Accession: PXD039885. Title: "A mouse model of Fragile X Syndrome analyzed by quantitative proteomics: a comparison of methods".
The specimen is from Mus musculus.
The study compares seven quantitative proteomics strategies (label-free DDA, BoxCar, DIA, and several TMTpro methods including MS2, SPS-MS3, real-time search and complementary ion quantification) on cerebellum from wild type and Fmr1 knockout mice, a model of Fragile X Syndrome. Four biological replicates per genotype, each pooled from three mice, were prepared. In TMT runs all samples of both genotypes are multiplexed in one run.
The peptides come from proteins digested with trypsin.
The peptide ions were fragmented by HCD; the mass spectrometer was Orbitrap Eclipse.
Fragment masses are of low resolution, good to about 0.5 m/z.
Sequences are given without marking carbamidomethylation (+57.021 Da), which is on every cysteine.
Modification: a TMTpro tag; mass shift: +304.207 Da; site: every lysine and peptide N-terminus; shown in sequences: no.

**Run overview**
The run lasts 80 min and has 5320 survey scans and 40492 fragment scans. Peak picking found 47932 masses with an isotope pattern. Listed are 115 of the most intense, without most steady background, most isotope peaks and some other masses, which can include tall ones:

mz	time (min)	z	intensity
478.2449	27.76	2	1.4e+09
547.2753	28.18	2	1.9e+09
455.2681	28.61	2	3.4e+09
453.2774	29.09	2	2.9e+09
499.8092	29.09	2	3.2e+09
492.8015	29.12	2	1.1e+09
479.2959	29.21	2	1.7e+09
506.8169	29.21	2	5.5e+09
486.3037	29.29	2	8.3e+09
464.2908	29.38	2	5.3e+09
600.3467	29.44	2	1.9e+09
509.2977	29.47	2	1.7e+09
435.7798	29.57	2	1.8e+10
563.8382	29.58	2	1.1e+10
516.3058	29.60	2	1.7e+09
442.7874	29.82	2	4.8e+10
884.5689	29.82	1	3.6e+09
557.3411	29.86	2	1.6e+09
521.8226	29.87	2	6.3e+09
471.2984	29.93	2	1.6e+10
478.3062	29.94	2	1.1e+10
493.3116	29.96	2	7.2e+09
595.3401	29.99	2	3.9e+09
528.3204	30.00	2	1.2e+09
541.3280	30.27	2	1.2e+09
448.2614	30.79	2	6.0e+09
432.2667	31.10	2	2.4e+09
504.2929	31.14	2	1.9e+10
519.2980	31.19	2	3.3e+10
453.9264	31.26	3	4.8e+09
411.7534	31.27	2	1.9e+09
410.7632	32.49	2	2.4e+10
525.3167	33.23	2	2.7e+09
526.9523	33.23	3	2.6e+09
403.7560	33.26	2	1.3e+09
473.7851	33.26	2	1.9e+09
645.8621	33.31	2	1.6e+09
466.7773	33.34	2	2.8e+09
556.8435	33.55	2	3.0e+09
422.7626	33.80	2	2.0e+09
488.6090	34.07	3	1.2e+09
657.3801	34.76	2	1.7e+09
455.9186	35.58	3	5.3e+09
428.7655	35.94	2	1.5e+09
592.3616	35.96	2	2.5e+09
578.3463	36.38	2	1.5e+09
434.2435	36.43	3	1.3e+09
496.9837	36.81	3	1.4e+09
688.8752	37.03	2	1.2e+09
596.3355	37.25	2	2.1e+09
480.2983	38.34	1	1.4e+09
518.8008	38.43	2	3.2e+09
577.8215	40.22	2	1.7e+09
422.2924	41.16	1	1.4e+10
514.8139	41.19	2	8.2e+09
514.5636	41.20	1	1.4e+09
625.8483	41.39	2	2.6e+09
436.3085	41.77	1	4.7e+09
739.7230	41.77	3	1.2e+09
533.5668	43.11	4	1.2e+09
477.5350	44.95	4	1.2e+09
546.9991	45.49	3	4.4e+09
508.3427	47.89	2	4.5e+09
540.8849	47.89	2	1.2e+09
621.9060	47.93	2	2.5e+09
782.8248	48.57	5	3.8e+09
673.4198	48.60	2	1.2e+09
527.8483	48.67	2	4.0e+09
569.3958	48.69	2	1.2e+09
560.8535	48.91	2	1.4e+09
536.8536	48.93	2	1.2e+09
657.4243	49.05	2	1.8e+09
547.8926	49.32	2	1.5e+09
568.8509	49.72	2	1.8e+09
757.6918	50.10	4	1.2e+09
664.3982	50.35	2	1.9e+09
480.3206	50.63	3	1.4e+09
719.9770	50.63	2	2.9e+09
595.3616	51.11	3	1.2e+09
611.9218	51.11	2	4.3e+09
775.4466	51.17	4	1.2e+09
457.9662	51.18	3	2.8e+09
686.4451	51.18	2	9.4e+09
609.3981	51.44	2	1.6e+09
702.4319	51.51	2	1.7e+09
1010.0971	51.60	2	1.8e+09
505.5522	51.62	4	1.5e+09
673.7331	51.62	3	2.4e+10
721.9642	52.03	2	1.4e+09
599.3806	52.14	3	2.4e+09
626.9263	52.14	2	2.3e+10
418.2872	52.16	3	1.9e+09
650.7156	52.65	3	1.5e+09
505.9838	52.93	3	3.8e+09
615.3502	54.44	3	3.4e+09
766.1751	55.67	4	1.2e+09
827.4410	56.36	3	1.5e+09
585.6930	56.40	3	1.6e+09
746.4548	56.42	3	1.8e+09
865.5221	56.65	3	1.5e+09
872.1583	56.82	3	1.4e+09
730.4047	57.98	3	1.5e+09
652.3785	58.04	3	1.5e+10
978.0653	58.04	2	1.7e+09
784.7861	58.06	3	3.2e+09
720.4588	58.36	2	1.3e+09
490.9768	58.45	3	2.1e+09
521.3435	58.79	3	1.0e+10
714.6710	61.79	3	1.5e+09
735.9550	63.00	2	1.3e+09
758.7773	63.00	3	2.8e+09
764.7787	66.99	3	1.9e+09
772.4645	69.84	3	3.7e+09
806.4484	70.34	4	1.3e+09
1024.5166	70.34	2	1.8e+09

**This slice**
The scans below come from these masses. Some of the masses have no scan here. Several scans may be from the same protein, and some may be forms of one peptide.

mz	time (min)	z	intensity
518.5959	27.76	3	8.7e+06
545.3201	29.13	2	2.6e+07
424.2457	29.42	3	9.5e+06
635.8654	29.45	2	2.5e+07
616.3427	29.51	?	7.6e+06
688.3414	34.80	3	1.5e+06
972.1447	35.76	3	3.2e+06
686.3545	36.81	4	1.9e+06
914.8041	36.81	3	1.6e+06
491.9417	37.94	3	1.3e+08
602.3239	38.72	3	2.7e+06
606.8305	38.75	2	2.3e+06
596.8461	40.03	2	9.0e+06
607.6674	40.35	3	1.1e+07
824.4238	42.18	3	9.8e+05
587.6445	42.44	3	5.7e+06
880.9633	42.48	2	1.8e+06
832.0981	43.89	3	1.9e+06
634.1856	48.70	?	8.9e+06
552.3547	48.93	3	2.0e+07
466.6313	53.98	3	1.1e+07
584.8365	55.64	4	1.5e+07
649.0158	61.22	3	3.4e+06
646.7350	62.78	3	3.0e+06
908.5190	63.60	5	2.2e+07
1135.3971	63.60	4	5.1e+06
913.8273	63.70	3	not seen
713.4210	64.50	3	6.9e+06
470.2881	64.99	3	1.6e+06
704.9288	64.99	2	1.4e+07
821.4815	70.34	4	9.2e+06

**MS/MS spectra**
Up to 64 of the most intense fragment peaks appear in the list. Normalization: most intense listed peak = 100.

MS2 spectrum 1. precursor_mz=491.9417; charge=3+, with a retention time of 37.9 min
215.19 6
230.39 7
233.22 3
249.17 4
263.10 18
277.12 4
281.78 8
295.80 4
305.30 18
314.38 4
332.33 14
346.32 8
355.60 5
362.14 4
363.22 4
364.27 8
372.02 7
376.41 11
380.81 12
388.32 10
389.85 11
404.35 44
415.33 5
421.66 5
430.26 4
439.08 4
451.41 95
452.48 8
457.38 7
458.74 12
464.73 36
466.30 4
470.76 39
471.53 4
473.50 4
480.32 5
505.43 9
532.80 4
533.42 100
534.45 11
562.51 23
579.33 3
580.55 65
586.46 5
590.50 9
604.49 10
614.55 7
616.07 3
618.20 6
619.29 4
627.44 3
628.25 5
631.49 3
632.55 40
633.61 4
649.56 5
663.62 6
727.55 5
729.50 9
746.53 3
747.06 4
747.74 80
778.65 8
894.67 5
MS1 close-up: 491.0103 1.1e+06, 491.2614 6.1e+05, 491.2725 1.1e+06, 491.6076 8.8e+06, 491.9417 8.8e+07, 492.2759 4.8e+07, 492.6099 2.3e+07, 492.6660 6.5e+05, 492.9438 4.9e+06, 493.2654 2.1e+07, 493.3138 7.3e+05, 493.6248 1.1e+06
Peak identities: 364.27: y3^2+ | 376.41: a1 | 404.35: b1 | 451.41: y1 | 452.48: y1 iso1 | 505.43: a2 | 533.42: b2 | 534.45: b2 iso1 | 562.51: y2-H2O | 580.55: y2 | 604.49: a3 | 632.55: b3 | 633.61: b3 iso1 | 727.55: y3 | 729.50: b4-H2O | 894.67: b5
Sequence: VEVDM[+15.9949]EK
Certainty: 99%
Next best: none close

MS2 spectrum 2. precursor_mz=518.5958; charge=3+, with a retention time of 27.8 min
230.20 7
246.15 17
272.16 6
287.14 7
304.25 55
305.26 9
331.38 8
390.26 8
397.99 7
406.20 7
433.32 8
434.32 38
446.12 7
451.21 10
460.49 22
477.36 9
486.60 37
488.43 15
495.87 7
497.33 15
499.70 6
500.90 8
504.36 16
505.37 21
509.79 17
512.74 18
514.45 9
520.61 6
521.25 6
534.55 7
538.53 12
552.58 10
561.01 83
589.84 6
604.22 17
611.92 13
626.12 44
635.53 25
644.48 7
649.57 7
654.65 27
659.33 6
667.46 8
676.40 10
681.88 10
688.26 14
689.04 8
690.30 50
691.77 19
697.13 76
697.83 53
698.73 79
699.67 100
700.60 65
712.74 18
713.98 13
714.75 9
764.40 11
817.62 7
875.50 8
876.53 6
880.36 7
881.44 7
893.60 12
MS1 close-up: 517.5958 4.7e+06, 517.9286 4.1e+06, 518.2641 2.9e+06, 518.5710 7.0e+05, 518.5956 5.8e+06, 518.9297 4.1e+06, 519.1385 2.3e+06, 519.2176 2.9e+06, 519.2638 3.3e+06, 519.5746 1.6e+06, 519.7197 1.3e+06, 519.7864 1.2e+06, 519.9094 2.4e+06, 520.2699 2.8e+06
Peak identities: 287.14: y2-NH3 | 304.25: y2 | 331.38: b3^2+ | 433.32: y3 | 434.32: b1 | 460.49: b5^2+ | 477.36: a2 | 505.37: b2 | 512.74: prec-H2O^3+ | 561.01: y9^2+ | 626.12: b8^2+ | 635.53: y5 | 644.48: b3-NH3 | 690.30: b9^2+ | 764.40: y6 | 893.60: y7
Sequence: EAREETTEER
Certainty: 99%
Next best: none close

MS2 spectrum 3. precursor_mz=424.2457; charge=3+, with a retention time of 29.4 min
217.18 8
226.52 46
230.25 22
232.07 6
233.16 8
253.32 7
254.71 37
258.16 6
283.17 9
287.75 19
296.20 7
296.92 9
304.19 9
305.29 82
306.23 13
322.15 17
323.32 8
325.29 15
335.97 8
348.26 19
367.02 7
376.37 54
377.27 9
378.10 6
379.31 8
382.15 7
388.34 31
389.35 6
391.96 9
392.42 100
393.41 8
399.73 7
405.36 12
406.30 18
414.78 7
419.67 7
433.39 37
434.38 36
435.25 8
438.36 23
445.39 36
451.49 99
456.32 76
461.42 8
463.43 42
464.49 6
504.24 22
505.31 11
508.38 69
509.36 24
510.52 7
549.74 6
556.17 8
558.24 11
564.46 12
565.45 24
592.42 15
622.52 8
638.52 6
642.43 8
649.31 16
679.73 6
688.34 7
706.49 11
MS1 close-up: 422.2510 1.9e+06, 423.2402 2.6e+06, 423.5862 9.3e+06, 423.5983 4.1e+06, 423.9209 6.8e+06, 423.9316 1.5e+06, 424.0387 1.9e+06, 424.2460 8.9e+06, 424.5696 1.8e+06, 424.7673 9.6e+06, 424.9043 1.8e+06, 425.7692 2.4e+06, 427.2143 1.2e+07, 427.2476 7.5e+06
Peak identities: 254.71: y2^2+ | 325.29: b4^2+ | 348.26: a1 | 376.37: b1 | 377.27: b1 iso1 | 433.39: y1-H2O | 445.39: b2-H2O | 451.49: y1 | 463.43: b2 | 464.49: b2 iso1 | 508.38: y2 | 509.36: y2 iso1 | 564.46: a3 | 565.45: y3 | 592.42: b3 | 622.52: y4 | 706.49: b5
Sequence: ASEGGGGK
Certainty: 99%
Next best: none close

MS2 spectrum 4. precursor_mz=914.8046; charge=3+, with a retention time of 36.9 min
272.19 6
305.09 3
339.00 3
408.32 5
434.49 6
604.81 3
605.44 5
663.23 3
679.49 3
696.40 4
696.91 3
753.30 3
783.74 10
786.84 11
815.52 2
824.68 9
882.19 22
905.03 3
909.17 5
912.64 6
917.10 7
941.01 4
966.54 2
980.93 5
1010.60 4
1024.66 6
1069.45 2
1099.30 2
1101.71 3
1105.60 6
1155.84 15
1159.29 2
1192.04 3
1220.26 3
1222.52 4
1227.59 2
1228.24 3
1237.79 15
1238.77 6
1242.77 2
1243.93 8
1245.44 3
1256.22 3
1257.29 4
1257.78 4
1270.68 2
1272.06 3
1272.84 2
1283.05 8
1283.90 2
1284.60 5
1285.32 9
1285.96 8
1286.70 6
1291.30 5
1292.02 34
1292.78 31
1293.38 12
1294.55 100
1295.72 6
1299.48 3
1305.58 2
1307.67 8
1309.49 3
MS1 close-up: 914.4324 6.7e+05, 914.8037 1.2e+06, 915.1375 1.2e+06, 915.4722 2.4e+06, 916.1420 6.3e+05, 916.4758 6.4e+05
Peak identities: 434.49: b1 | 679.49: y7-NH3 | 696.40: y7 | 783.74: y8 | 786.84: b20^3+ | 824.68: b21^3+ | 912.64: y9 | 1069.45: y21^2+ | 1237.79: y12 | 1238.77: y12 iso1
Sequence: ETAGSTNSRPSIPVEESPGRNPGV
Certainty: 90%
Next best: none close

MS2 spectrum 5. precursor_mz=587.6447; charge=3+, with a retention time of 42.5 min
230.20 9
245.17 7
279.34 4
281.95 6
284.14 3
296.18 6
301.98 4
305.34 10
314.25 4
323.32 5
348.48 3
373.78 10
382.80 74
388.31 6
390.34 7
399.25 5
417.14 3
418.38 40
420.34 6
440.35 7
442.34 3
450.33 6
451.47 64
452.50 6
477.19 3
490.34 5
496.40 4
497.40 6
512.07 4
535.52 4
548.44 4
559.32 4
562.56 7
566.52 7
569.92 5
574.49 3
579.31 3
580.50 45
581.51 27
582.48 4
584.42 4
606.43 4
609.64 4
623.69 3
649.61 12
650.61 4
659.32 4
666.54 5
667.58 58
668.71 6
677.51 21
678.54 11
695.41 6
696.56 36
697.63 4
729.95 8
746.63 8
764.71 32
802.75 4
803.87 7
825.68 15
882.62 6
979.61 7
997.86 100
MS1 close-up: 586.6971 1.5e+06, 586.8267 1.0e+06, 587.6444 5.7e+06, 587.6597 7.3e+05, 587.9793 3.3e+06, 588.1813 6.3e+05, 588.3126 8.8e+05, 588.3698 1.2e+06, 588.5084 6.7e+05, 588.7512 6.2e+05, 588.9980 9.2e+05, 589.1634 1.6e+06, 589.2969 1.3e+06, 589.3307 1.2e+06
Peak identities: 382.80: y4^2+ | 418.38: b1 | 440.35: y5^2+ | 451.47: y1 | 452.50: y1 iso1 | 580.50: y2 | 649.61: y3-H2O | 667.58: y3 | 668.71: y3 iso1 | 696.56: b3 | 697.63: b3 iso1 | 746.63: y4-H2O | 764.71: y4 | 825.68: b4 | 882.62: b5 | 979.61: b6-H2O
Sequence: LYDEGDPSEK
Certainty: 99%
Next best: none close

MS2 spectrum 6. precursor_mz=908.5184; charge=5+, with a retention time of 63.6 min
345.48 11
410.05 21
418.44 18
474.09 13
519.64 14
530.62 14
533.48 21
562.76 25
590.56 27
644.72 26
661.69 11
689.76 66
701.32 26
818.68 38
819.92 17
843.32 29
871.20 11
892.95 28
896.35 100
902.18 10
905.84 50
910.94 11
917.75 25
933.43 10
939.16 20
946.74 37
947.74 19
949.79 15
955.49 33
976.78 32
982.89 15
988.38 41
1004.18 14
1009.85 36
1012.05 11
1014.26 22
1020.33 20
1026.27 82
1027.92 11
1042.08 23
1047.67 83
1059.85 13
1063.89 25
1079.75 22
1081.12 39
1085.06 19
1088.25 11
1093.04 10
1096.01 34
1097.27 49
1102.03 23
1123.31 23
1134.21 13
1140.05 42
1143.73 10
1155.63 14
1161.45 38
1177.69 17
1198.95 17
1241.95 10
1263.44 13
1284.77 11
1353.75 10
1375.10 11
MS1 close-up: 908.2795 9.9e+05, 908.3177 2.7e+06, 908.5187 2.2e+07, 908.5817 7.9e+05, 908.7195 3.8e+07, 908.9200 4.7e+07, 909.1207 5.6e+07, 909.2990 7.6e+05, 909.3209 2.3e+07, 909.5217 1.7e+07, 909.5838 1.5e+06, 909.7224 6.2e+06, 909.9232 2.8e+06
Peak identities: 418.44: b1 | 533.48: b2 | 590.56: b3 | 661.69: y3-H2O or a4 | 689.76: b4 | 818.68: b5 | 843.32: y12^2+ | 946.74: b6 | 947.74: b6 iso1 | 1059.85: b7 | 1085.06: y26^3+ or y7-H2O | 1241.95: y8-NH3
Sequence: IDGVEQLNNILVIGM[+15.9949]TNRPDLIDEALLRPGRLEVK
Certainty: 90%
Next best: none close

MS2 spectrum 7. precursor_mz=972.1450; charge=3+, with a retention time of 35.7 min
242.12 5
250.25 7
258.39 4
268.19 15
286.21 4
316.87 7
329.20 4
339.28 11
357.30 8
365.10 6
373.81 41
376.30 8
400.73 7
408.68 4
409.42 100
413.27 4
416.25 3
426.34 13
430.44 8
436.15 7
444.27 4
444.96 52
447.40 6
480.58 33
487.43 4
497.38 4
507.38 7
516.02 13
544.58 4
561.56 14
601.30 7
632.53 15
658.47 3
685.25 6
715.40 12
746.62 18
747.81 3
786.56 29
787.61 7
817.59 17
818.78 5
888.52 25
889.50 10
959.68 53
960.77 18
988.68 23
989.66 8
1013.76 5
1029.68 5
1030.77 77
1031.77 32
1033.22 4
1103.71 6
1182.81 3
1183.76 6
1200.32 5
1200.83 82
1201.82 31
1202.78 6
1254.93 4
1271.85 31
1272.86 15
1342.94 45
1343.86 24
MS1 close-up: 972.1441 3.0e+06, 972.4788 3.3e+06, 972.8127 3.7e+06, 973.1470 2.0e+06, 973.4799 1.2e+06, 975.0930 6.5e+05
Peak identities: 258.39: y2-H2O | 376.30: b1 | 409.42: b6^2+ | 430.44: y4 | 444.96: b7^2+ | 447.40: b2 | 480.58: b8^2+ | 487.43: y5 | 516.02: b9^2+ | 561.56: b3 | 632.53: b4 | 658.47: y8 | 715.40: y9 | 746.62: b5 | 747.81: b5 iso1 | 786.56: y10 | 787.61: y10 iso1 | 817.59: b6 | 818.78: b6 iso1 | 959.68: b8 | 960.77: b8 iso1 | 988.68: y12 | 989.66: y12 iso1 | 1013.76: b9-NH3 | 1030.77: b9 | 1031.77: b9 iso1 | 1103.71: y13 | 1183.76: y14-NH3 | 1200.83: y14 | 1201.82: y14 iso1 | 1271.85: y15 | 1272.86: y15 iso1 | 1342.94: y16 | 1343.86: y16 iso1
Sequence: AANANAAAAPSTASVAAPDSDAGGGGGPGTR
Certainty: 99%
Next best: none close

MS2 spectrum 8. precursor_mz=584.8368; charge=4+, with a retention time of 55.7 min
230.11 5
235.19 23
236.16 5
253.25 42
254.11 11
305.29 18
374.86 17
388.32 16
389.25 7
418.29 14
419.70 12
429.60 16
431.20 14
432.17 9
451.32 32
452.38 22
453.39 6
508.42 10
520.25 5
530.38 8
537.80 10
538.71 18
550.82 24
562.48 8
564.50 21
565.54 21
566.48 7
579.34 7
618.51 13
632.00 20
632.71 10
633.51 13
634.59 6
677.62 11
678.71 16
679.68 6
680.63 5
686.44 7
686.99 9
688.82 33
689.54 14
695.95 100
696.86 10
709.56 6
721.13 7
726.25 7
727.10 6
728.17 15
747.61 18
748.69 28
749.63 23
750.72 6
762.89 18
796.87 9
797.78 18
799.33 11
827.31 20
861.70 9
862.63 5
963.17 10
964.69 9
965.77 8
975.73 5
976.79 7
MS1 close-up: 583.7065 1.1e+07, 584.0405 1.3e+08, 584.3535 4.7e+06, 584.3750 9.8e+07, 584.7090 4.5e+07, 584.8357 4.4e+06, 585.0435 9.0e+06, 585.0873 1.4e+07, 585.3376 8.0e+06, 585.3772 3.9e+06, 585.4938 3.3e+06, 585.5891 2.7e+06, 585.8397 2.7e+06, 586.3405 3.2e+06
Peak identities: 235.19: y2-H2O | 253.25: y2 | 418.29: b1 | 429.60: b5^2+ | 537.80: y6^2+ | 550.82: b7^2+ | 632.00: b8^2+ | 688.82: b9^2+ | 797.78: y10^2+
Sequence: LRAPDLEYLFEKPH
Certainty: 99%
Next best: none close

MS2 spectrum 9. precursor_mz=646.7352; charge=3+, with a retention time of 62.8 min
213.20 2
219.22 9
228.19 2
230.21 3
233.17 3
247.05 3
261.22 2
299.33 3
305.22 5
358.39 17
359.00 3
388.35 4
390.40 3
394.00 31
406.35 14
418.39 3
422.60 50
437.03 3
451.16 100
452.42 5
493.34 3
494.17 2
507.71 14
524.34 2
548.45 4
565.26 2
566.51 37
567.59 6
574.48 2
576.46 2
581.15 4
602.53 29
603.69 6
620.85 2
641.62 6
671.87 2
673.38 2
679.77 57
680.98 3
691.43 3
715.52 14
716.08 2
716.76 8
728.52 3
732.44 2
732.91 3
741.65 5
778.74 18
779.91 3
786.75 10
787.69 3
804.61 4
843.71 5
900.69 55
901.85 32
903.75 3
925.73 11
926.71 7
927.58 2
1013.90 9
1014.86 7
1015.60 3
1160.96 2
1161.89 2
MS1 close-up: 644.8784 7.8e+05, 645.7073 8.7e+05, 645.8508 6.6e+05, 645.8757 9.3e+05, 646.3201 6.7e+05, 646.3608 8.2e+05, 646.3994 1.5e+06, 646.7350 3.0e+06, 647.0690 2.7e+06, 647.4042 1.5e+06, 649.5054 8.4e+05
Peak identities: 358.39: b4^2+ | 394.00: b5^2+ | 406.35: b1 | 422.60: b6^2+ | 451.16: b7^2+ | 507.71: b8^2+ | 566.51: y2 | 567.59: y2 iso1 | 574.48: a3 | 581.15: b9^2+ | 602.53: b3 | 603.69: b3 iso1 | 679.77: y3 | 715.52: b4 | 778.74: y4 | 779.91: y4 iso1 | 786.75: b5 | 787.69: b5 iso1 | 843.71: b6 | 900.69: b7 | 901.85: b7 iso1 | 925.73: y5 | 926.71: y5 iso1 | 1013.90: b8 | 1014.86: b8 iso1 | 1160.96: b9
Sequence: TPVIAGGIFVIDK
Certainty: 99%
Next best: none close

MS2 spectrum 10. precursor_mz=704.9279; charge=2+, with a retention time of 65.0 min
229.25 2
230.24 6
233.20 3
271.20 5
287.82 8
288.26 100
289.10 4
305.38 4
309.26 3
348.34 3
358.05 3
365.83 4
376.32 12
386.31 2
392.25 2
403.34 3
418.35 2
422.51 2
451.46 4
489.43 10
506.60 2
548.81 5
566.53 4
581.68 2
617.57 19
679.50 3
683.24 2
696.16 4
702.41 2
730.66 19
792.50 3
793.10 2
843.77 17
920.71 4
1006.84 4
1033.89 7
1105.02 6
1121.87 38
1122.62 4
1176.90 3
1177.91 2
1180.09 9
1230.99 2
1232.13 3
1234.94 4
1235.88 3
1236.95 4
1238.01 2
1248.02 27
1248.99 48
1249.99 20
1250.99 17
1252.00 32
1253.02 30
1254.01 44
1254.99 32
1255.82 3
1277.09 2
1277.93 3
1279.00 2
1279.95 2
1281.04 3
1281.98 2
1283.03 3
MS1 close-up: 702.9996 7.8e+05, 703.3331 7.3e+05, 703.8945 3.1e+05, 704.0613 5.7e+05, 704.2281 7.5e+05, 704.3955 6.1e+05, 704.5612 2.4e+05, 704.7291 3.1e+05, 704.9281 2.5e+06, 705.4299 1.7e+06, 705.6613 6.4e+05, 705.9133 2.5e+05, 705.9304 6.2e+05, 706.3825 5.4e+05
Peak identities: 288.26: y2 | 348.34: a1 | 376.32: b1 | 386.31: y3-NH3 | 403.34: y3 | 489.43: b2 | 566.53: y4 | 617.57: b3 | 679.50: y5 | 696.16: prec-H2O^2+ | 730.66: b4 | 792.50: y6 | 843.77: b5 | 920.71: y7 | 1006.84: b6 | 1033.89: y8 | 1121.87: b7 | 1234.94: b8 | 1235.88: b8 iso1
Sequence: ALQLLYDLR
Certainty: 99%
Next best: none close

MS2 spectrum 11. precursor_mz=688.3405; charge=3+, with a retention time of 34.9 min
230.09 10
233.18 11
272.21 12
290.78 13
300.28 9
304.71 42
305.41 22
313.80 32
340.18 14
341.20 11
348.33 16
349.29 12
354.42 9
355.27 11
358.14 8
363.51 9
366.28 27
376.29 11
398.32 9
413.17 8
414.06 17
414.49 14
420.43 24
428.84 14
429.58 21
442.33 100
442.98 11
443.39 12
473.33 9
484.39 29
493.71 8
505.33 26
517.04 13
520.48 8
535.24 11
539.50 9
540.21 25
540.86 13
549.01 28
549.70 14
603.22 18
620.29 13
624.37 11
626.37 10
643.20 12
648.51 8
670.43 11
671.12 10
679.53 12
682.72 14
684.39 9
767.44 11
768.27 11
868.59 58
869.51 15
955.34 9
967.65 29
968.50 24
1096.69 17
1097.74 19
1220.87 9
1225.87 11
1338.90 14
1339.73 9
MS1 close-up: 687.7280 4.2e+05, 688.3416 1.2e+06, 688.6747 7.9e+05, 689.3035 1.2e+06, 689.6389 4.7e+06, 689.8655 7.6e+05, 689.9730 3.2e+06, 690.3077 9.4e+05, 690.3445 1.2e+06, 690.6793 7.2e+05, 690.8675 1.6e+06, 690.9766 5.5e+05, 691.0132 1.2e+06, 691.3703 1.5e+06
Peak identities: 272.21: y2-NH3 | 313.80: b3^2+ | 358.14: y3-H2O | 363.51: b4^2+ | 376.29: y3 | 414.49: a1 | 420.43: b5^2+ | 442.33: b1 | 484.39: y8^2+ or b6^2+ | 505.33: y4 | 539.50: b2 | 549.01: y9^2+ or b7^2+ | 620.29: y5 | 626.37: b3 | 682.72: prec-H2O^3+ | 767.44: y6 | 868.59: y7 | 869.51: y7 iso1 | 967.65: b6 or y8 | 1096.69: b7 or y9 | 1338.90: y11 | 1339.73: y11 iso1
Sequence: HPSVNQEVTFDESNR
Certainty: 99%
Next best: none close

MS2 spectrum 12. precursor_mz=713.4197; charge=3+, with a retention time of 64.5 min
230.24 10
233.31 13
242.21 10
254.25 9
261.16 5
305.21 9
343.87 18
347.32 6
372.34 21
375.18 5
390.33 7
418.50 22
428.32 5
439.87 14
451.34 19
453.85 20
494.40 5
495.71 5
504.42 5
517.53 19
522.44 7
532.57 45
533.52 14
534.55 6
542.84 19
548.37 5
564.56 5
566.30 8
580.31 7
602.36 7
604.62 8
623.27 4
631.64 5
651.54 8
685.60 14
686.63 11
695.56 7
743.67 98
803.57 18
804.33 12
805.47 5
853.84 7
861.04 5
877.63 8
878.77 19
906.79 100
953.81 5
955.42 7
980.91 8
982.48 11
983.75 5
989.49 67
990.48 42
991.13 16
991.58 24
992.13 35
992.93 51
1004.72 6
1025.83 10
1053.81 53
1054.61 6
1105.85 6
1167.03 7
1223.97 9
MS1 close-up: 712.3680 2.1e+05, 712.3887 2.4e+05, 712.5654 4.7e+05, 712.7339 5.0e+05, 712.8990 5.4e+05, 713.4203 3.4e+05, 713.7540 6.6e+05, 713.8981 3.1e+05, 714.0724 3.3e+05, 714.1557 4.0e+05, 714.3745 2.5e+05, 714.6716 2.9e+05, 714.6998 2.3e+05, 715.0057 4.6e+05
Peak identities: 390.33: a1 | 418.50: b1 | 451.34: y1 | 517.53: y6^2+ | 580.31: y2 | 651.54: y3 | 803.57: y11^2+ | 861.04: y12^2+ | 1105.85: b7
Sequence: IDTGWLDRLIAEK
Certainty: 99%
Next best: none close

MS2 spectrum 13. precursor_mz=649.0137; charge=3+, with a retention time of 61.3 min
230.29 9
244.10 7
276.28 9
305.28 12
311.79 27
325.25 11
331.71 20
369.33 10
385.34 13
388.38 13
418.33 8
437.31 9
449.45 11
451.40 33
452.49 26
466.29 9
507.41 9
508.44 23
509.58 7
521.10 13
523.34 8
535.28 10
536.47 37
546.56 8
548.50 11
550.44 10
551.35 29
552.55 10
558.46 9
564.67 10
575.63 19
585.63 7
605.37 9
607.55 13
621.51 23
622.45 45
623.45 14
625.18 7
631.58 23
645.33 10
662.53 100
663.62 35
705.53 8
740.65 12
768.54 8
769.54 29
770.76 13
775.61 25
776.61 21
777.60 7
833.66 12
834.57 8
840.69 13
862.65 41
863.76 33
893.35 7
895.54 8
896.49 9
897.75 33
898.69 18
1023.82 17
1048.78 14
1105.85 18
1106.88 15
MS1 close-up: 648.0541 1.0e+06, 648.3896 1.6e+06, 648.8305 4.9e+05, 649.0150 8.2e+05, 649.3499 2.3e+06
Peak identities: 388.38: y6^2+ | 449.45: y3-NH3 or b6^2+ | 466.29: y3 | 523.34: a2 | 548.50: y4-NH3 | 551.35: b2 | 552.55: b2 iso1 | 622.45: b3 | 623.45: b3 iso1 | 662.53: y5 | 663.62: y5 iso1 | 740.65: b11^2+ | 769.54: b4 | 775.61: y6 | 840.69: b5 | 862.65: y7 | 897.75: b6 | 898.69: b6 iso1 | 1048.78: y8 | 1105.85: y9 | 1106.88: y9 iso1
Sequence: M[+15.9949]VAFAGWSLPVQYR
Certainty: 99%
Next best: none close

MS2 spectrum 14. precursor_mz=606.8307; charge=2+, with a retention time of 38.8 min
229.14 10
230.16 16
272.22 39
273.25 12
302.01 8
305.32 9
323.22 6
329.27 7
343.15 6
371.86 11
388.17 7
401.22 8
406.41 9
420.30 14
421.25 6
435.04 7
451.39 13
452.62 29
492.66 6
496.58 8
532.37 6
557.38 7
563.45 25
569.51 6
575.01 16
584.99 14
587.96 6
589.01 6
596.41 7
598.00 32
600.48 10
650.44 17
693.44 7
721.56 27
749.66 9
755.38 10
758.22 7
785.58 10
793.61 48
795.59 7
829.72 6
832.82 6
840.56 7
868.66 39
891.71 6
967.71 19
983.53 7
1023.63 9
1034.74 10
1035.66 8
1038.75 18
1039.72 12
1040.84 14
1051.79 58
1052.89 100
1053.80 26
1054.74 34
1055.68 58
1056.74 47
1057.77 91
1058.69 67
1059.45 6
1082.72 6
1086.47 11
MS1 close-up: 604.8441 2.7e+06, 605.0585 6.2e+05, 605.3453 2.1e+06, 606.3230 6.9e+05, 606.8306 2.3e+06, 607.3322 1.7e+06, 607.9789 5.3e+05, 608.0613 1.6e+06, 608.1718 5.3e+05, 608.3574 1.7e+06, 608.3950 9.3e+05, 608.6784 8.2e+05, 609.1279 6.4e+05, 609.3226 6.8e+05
Peak identities: 420.30: b1 | 563.45: y5 | 598.00: prec-H2O^2+ | 650.44: b3 | 693.44: a4 | 721.56: b4 | 793.61: y7 | 840.56: a5 | 868.66: b5 | 967.71: b6 | 1038.75: b7 | 1039.72: b7 iso1
Sequence: DTEAFVAR
Certainty: 99%
Next best: none close

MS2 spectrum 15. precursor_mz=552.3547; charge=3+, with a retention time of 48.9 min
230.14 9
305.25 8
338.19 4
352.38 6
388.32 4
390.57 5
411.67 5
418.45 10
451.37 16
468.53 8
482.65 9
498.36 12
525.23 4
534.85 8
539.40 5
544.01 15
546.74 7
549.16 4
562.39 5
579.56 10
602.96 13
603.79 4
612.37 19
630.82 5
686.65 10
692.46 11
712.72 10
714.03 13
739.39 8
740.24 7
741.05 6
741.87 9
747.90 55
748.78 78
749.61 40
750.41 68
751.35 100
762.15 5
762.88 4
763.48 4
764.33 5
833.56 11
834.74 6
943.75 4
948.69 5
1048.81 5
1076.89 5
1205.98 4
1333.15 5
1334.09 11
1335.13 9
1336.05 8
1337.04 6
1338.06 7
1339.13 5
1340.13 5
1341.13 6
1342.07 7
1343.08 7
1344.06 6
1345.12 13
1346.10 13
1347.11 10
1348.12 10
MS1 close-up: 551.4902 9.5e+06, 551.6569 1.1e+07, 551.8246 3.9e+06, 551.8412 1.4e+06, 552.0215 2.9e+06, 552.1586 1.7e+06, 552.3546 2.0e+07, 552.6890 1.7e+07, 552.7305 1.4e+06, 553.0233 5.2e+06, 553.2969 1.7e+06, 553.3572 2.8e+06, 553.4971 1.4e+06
Peak identities: 352.38: b3^2+ | 418.45: b1 | 451.37: y1 | 482.65: b5^2+ | 562.39: y2-NH3 | 579.56: y2 | 602.96: b7^2+ | 692.46: y3 | 833.56: b4-NH3 | 834.74: b4-NH3 iso1 | 1076.89: b6
Sequence: IREFILQK
Certainty: 90%
Next best: none close

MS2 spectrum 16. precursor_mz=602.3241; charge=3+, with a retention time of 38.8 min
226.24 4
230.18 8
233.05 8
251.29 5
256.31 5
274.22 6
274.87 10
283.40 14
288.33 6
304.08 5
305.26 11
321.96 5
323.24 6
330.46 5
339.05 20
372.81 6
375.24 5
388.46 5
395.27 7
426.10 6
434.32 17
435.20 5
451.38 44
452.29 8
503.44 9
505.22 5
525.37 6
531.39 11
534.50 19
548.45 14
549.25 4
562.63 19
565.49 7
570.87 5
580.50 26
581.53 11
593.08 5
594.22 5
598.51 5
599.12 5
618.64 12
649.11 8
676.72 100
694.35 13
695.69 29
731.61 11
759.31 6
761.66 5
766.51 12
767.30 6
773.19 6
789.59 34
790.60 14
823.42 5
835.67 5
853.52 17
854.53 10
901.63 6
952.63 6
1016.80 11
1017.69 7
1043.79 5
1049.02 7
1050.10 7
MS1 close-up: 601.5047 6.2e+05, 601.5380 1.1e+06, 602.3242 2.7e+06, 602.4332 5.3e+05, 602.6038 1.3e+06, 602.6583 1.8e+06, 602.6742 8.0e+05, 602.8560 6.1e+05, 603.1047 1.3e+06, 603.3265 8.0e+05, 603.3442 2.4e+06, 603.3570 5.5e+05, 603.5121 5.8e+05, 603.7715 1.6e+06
Peak identities: 274.87: b2^2+ | 339.05: b3^2+ | 434.32: b1 | 435.20: b1 iso1 | 451.38: y1 | 452.29: y1 iso1 | 531.39: b2-NH3 | 548.45: b2 | 565.49: y7^2+ | 580.50: y2 | 581.53: y2 iso1 | 676.72: b3 | 695.69: y3 | 766.51: y4 | 789.59: b4 | 790.60: b4 iso1 | 853.52: y5 | 854.53: y5 iso1 | 952.63: b5 | 1016.80: y6 | 1017.69: y6 iso1
Sequence: ENQIYSADEK
Certainty: 99%
Next best: none close

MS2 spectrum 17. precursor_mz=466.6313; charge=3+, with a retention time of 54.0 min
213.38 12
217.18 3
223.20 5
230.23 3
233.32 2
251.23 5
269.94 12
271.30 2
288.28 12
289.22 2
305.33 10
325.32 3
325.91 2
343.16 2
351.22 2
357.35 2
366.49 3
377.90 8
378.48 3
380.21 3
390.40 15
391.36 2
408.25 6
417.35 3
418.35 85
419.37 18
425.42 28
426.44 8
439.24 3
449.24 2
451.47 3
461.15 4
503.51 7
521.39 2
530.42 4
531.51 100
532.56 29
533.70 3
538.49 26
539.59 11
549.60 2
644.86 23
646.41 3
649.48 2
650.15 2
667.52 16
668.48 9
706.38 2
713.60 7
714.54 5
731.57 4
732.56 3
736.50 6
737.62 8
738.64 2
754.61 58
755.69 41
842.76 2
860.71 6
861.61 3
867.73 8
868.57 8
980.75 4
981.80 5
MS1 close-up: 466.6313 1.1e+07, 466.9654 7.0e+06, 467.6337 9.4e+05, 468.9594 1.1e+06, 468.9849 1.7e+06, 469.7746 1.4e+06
Peak identities: 213.38: y3^2+ | 269.94: y4^2+ | 288.28: y2 | 377.90: y6^2+ | 390.40: a1 | 418.35: b1 | 419.37: b1 iso1 | 425.42: y3 | 426.44: y3 iso1 | 503.51: a2 | 531.51: b2 | 532.56: b2 iso1 | 538.49: y4 | 539.59: y4 iso1 | 667.52: y5 | 731.57: b4 | 737.62: y6-NH3 | 738.64: y6-NH3 iso1 | 754.61: y6 | 860.71: b5 | 861.61: b5 iso1 | 867.73: y7 | 980.75: y8
Sequence: LLISELHLR
Certainty: 99%
Next best: none close

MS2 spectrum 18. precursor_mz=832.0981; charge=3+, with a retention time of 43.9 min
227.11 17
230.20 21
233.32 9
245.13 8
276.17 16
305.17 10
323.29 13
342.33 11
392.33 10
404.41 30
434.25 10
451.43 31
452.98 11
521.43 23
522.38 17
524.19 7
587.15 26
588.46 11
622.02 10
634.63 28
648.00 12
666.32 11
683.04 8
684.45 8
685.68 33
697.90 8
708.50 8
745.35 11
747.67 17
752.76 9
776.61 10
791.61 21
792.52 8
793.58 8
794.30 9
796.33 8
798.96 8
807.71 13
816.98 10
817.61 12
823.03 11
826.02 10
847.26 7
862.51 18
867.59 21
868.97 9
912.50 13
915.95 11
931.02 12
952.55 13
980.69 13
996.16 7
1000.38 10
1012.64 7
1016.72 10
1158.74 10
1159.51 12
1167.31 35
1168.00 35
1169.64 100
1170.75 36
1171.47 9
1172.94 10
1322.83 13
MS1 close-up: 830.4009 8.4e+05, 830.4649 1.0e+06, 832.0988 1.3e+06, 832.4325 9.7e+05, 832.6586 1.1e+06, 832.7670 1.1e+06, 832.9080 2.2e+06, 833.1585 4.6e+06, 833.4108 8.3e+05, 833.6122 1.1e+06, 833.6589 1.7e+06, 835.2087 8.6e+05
Peak identities: 392.33: b1 | 404.41: y4^2+ | 521.43: b2 | 587.15: y7^2+ | 634.63: b3 | 747.67: b4 | 752.76: y10^2+ | 807.71: y4 | 816.98: y11^2+ | 862.51: b5 | 931.02: y13^2+ | 1172.94: y7 | 1322.83: b9
Sequence: SEILDESEDYSDTKVR
Certainty: 99%
Next best: none close

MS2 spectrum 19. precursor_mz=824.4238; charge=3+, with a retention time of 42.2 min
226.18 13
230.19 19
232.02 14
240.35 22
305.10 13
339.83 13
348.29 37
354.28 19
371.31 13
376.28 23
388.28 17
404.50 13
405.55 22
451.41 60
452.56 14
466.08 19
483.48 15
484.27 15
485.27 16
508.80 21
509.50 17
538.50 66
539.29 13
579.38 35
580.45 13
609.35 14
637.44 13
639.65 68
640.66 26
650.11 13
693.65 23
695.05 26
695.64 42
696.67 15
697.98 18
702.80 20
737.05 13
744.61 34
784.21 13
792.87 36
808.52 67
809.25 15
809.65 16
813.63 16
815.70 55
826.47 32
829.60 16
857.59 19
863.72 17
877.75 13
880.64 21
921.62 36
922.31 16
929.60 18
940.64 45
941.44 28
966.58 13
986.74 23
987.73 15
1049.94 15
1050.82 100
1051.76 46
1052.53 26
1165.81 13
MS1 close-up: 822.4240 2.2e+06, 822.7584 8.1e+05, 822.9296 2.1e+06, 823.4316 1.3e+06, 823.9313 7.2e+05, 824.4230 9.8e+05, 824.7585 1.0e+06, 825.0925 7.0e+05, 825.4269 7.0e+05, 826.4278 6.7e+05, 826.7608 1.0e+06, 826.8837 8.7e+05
Peak identities: 348.29: b3^2+ | 451.41: y1 | 452.56: y1 iso1 | 538.50: y2 | 639.65: y3 | 640.66: y3 iso1 | 693.65: b10-H2O^2+ | 808.52: b4 | 921.62: b5 | 940.64: y6 | 941.44: y6 iso1 | 1050.82: b6 | 1051.76: b6 iso1
Sequence: M[+15.9949]NEILEPAANQDGETSK
Certainty: 99%
Next best: none close

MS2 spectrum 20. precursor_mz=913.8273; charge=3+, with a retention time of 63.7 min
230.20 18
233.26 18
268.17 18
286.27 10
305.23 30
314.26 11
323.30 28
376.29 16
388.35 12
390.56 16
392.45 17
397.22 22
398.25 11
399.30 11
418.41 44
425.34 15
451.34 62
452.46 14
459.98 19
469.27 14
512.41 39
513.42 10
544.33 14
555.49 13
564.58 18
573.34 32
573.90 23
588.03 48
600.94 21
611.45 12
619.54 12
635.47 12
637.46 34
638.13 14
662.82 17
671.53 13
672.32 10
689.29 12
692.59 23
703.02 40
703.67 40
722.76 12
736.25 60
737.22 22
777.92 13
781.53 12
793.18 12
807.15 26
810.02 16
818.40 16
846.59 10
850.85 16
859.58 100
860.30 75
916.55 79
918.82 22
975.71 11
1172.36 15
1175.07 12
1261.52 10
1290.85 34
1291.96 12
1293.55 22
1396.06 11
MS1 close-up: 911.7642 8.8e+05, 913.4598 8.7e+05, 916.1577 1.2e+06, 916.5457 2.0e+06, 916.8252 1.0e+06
Peak identities: 392.45: b1 | 451.34: y1 | 452.46: y1 iso1 | 459.98: y6^2+ | 469.27: b5^2+ | 564.58: y2 | 635.47: y3 or y9^2+ | 671.53: b9^2+ | 692.59: y4 | 736.25: b10^2+ | 918.82: y6 | 975.71: y7 | 1175.07: y18^2+
Sequence: SREFIGSFLEM[+15.9949]FGPEGALK
Certainty: 99%
Next best: none close

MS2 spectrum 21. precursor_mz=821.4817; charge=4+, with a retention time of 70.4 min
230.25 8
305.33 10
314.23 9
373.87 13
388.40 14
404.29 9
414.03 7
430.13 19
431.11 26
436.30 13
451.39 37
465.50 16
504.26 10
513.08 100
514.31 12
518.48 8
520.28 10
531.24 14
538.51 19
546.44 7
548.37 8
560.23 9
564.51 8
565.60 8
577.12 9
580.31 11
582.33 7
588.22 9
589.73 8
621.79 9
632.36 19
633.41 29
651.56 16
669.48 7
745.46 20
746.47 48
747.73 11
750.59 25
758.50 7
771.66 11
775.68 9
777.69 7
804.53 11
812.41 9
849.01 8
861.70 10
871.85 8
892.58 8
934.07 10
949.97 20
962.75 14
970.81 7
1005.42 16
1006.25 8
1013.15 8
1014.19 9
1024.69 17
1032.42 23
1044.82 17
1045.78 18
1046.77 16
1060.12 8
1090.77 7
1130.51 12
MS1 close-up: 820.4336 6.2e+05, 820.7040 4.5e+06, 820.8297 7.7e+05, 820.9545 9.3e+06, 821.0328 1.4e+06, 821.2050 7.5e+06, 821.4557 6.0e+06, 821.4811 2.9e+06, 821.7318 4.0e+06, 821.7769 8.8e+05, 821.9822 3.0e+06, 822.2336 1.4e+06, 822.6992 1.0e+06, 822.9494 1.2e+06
Peak identities: 451.39: y1 | 513.08: y6^2+ | 520.28: b2 | 633.41: b3 | 746.47: b4 | 758.50: b11^2+ | 812.41: y4-H2O | 934.07: y11^2+ | 962.75: b6 | 1024.69: y6 | 1032.42: b13^2+ | 1130.51: b15^2+
Sequence: SQLITDIIDIVKDPVPPSEYK
Certainty: 99%
Next best: none close

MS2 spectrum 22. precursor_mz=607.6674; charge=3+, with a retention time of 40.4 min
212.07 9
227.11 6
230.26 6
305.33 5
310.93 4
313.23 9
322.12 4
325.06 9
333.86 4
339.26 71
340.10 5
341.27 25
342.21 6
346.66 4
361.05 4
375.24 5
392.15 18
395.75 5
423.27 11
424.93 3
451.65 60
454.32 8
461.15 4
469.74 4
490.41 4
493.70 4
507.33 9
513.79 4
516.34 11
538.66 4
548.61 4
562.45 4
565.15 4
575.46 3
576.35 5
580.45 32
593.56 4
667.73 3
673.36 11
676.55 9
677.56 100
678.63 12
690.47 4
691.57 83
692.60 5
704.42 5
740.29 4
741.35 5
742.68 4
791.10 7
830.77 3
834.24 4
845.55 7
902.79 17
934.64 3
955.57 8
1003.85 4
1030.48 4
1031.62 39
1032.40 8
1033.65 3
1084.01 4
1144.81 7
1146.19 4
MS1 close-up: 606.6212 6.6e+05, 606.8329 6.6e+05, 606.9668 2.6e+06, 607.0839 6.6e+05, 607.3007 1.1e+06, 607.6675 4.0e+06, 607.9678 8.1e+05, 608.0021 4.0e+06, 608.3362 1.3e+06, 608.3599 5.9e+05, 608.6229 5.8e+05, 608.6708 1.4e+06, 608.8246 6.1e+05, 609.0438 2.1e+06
Peak identities: 339.26: y3^2+ | 392.15: b1 | 423.27: b6^2+ | 451.65: y1 or b7^2+ | 507.33: b8-H2O^2+ | 516.34: b8^2+ | 562.45: y2-H2O | 576.35: b3 | 580.45: y2 | 673.36: b4-H2O | 677.56: y3 | 678.63: y3 iso1 | 691.57: b4 | 692.60: b4 iso1 | 845.55: b6 | 902.79: b7 or y5-NH3 | 1031.62: b8 | 1033.65: y7 | 1144.81: b9
Sequence: SPSDPGGELPEK
Certainty: 99%
Next best: none close

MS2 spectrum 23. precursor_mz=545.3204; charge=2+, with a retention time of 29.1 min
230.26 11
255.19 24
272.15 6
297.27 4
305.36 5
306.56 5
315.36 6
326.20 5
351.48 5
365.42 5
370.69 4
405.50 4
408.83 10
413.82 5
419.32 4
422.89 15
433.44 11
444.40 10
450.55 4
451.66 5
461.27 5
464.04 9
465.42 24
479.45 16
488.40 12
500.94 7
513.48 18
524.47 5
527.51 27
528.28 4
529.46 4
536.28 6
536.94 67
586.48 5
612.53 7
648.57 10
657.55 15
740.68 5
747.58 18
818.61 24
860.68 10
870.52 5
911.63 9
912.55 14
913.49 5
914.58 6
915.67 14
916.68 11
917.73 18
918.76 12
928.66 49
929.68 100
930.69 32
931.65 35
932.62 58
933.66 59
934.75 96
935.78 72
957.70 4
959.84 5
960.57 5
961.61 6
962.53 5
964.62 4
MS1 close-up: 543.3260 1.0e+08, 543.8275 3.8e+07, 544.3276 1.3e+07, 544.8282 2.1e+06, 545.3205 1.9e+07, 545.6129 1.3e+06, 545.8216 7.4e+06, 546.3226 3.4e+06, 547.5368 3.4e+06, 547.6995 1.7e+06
Peak identities: 255.19: y2-NH3 | 272.15: y2 | 405.50: a1 | 433.44: b1 | 586.48: y6 | 648.57: b4 | 657.55: y7 | 747.58: b5 | 818.61: b6 | 915.67: b7
Sequence: QAGSVAPR
Certainty: 90%
Next best: none close

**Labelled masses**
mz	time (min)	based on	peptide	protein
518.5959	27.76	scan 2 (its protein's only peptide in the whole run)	EAREETTEER	Rnf123 (rests on one peptide)
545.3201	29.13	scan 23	QAGSVAPR	Cog1
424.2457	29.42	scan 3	ASEGGGGK	Acaca (or a close relative)
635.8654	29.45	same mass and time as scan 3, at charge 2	ASEGGGGK	Acaca (or a close relative)
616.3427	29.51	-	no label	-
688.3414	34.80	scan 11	HPSVNQEVTFDESNR	Cnnm3
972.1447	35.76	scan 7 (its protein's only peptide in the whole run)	AANANAAAAPSTASVAAPDSDAGGGGGPGTR	Scrt1 (rests on one peptide)
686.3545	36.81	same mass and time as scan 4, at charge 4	ETAGSTNSRPSIPVEESPGRNPGV	Cnnm3
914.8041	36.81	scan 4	ETAGSTNSRPSIPVEESPGRNPGV	Cnnm3
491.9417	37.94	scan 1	VEVDM[+15.9949]EK	Nsf (or a close relative)
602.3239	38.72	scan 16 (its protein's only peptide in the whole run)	ENQIYSADEK	Nkapl (or a close relative) (rests on one peptide)
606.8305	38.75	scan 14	DTEAFVAR	Pex1
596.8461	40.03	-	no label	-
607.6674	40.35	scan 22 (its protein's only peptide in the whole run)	SPSDPGGELPEK	Camsap1 (rests on one peptide)
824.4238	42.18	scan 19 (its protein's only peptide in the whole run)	M[+15.9949]NEILEPAANQDGETSK	Asb3 (rests on one peptide)
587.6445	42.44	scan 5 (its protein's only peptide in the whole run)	LYDEGDPSEK	Nacc1 (rests on one peptide)
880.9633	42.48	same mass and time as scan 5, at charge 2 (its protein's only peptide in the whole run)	LYDEGDPSEK	Nacc1 (rests on one peptide)
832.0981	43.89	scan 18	SEILDESEDYSDTKVR	Cnnm3
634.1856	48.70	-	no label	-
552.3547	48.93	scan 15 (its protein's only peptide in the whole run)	IREFILQK	Vps52 (rests on one peptide)
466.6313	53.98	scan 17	LLISELHLR	Pitpnm2
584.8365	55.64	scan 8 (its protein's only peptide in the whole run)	LRAPDLEYLFEKPH	Sdhaf2 (rests on one peptide)
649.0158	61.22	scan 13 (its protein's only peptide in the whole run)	M[+15.9949]VAFAGWSLPVQYR	Amt (rests on one peptide)
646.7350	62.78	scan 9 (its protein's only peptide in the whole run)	TPVIAGGIFVIDK	Galnt16 (rests on one peptide)
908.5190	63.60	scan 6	IDGVEQLNNILVIGM[+15.9949]TNRPDLIDEALLRPGRLEVK	Nsf
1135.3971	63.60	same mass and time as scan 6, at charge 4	IDGVEQLNNILVIGM[+15.9949]TNRPDLIDEALLRPGRLEVK	Nsf
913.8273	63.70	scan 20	SREFIGSFLEM[+15.9949]FGPEGALK	Pcyt1a
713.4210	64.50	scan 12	IDTGWLDRLIAEK	Acaca
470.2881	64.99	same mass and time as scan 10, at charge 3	ALQLLYDLR	Cog1
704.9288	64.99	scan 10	ALQLLYDLR	Cog1
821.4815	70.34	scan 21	SQLITDIIDIVKDPVPPSEYK	Pitpnm2

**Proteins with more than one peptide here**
- Scans 1 and 6: 2 peptides of Vesicle-fusing ATPase (Nsf, P46460). These scans cover residues 358-392 and 463-469 of its 744 residues. 1 of the peptides could also come from a close relative.
- Scans 3 and 12: 2 peptides of Acetyl-CoA carboxylase 1 (Acaca, Q5SWU9). These scans cover residues 311-318 and 607-619 of its 2345 residues. 1 of the peptides could also come from a close relative.
- Scans 4, 11 and 18: 3 peptides of Metal transporter CNNM3 (Cnnm3, Q32NY4). These scans cover residues 453-468, 533-547 and 690-713 of its 713 residues.
- Scans 10 and 23: 2 peptides of Conserved oligomeric Golgi complex subunit 1 (Cog1, Q9Z160). These scans cover residues 92-99 and 804-812 of its 980 residues.
- Scans 17 and 21: 2 peptides of Membrane-associated phosphatidylinositol transfer protein 2 (Pitpnm2, Q6ZPQ6). These scans cover residues 134-154 and 1181-1189 of its 1335 residues.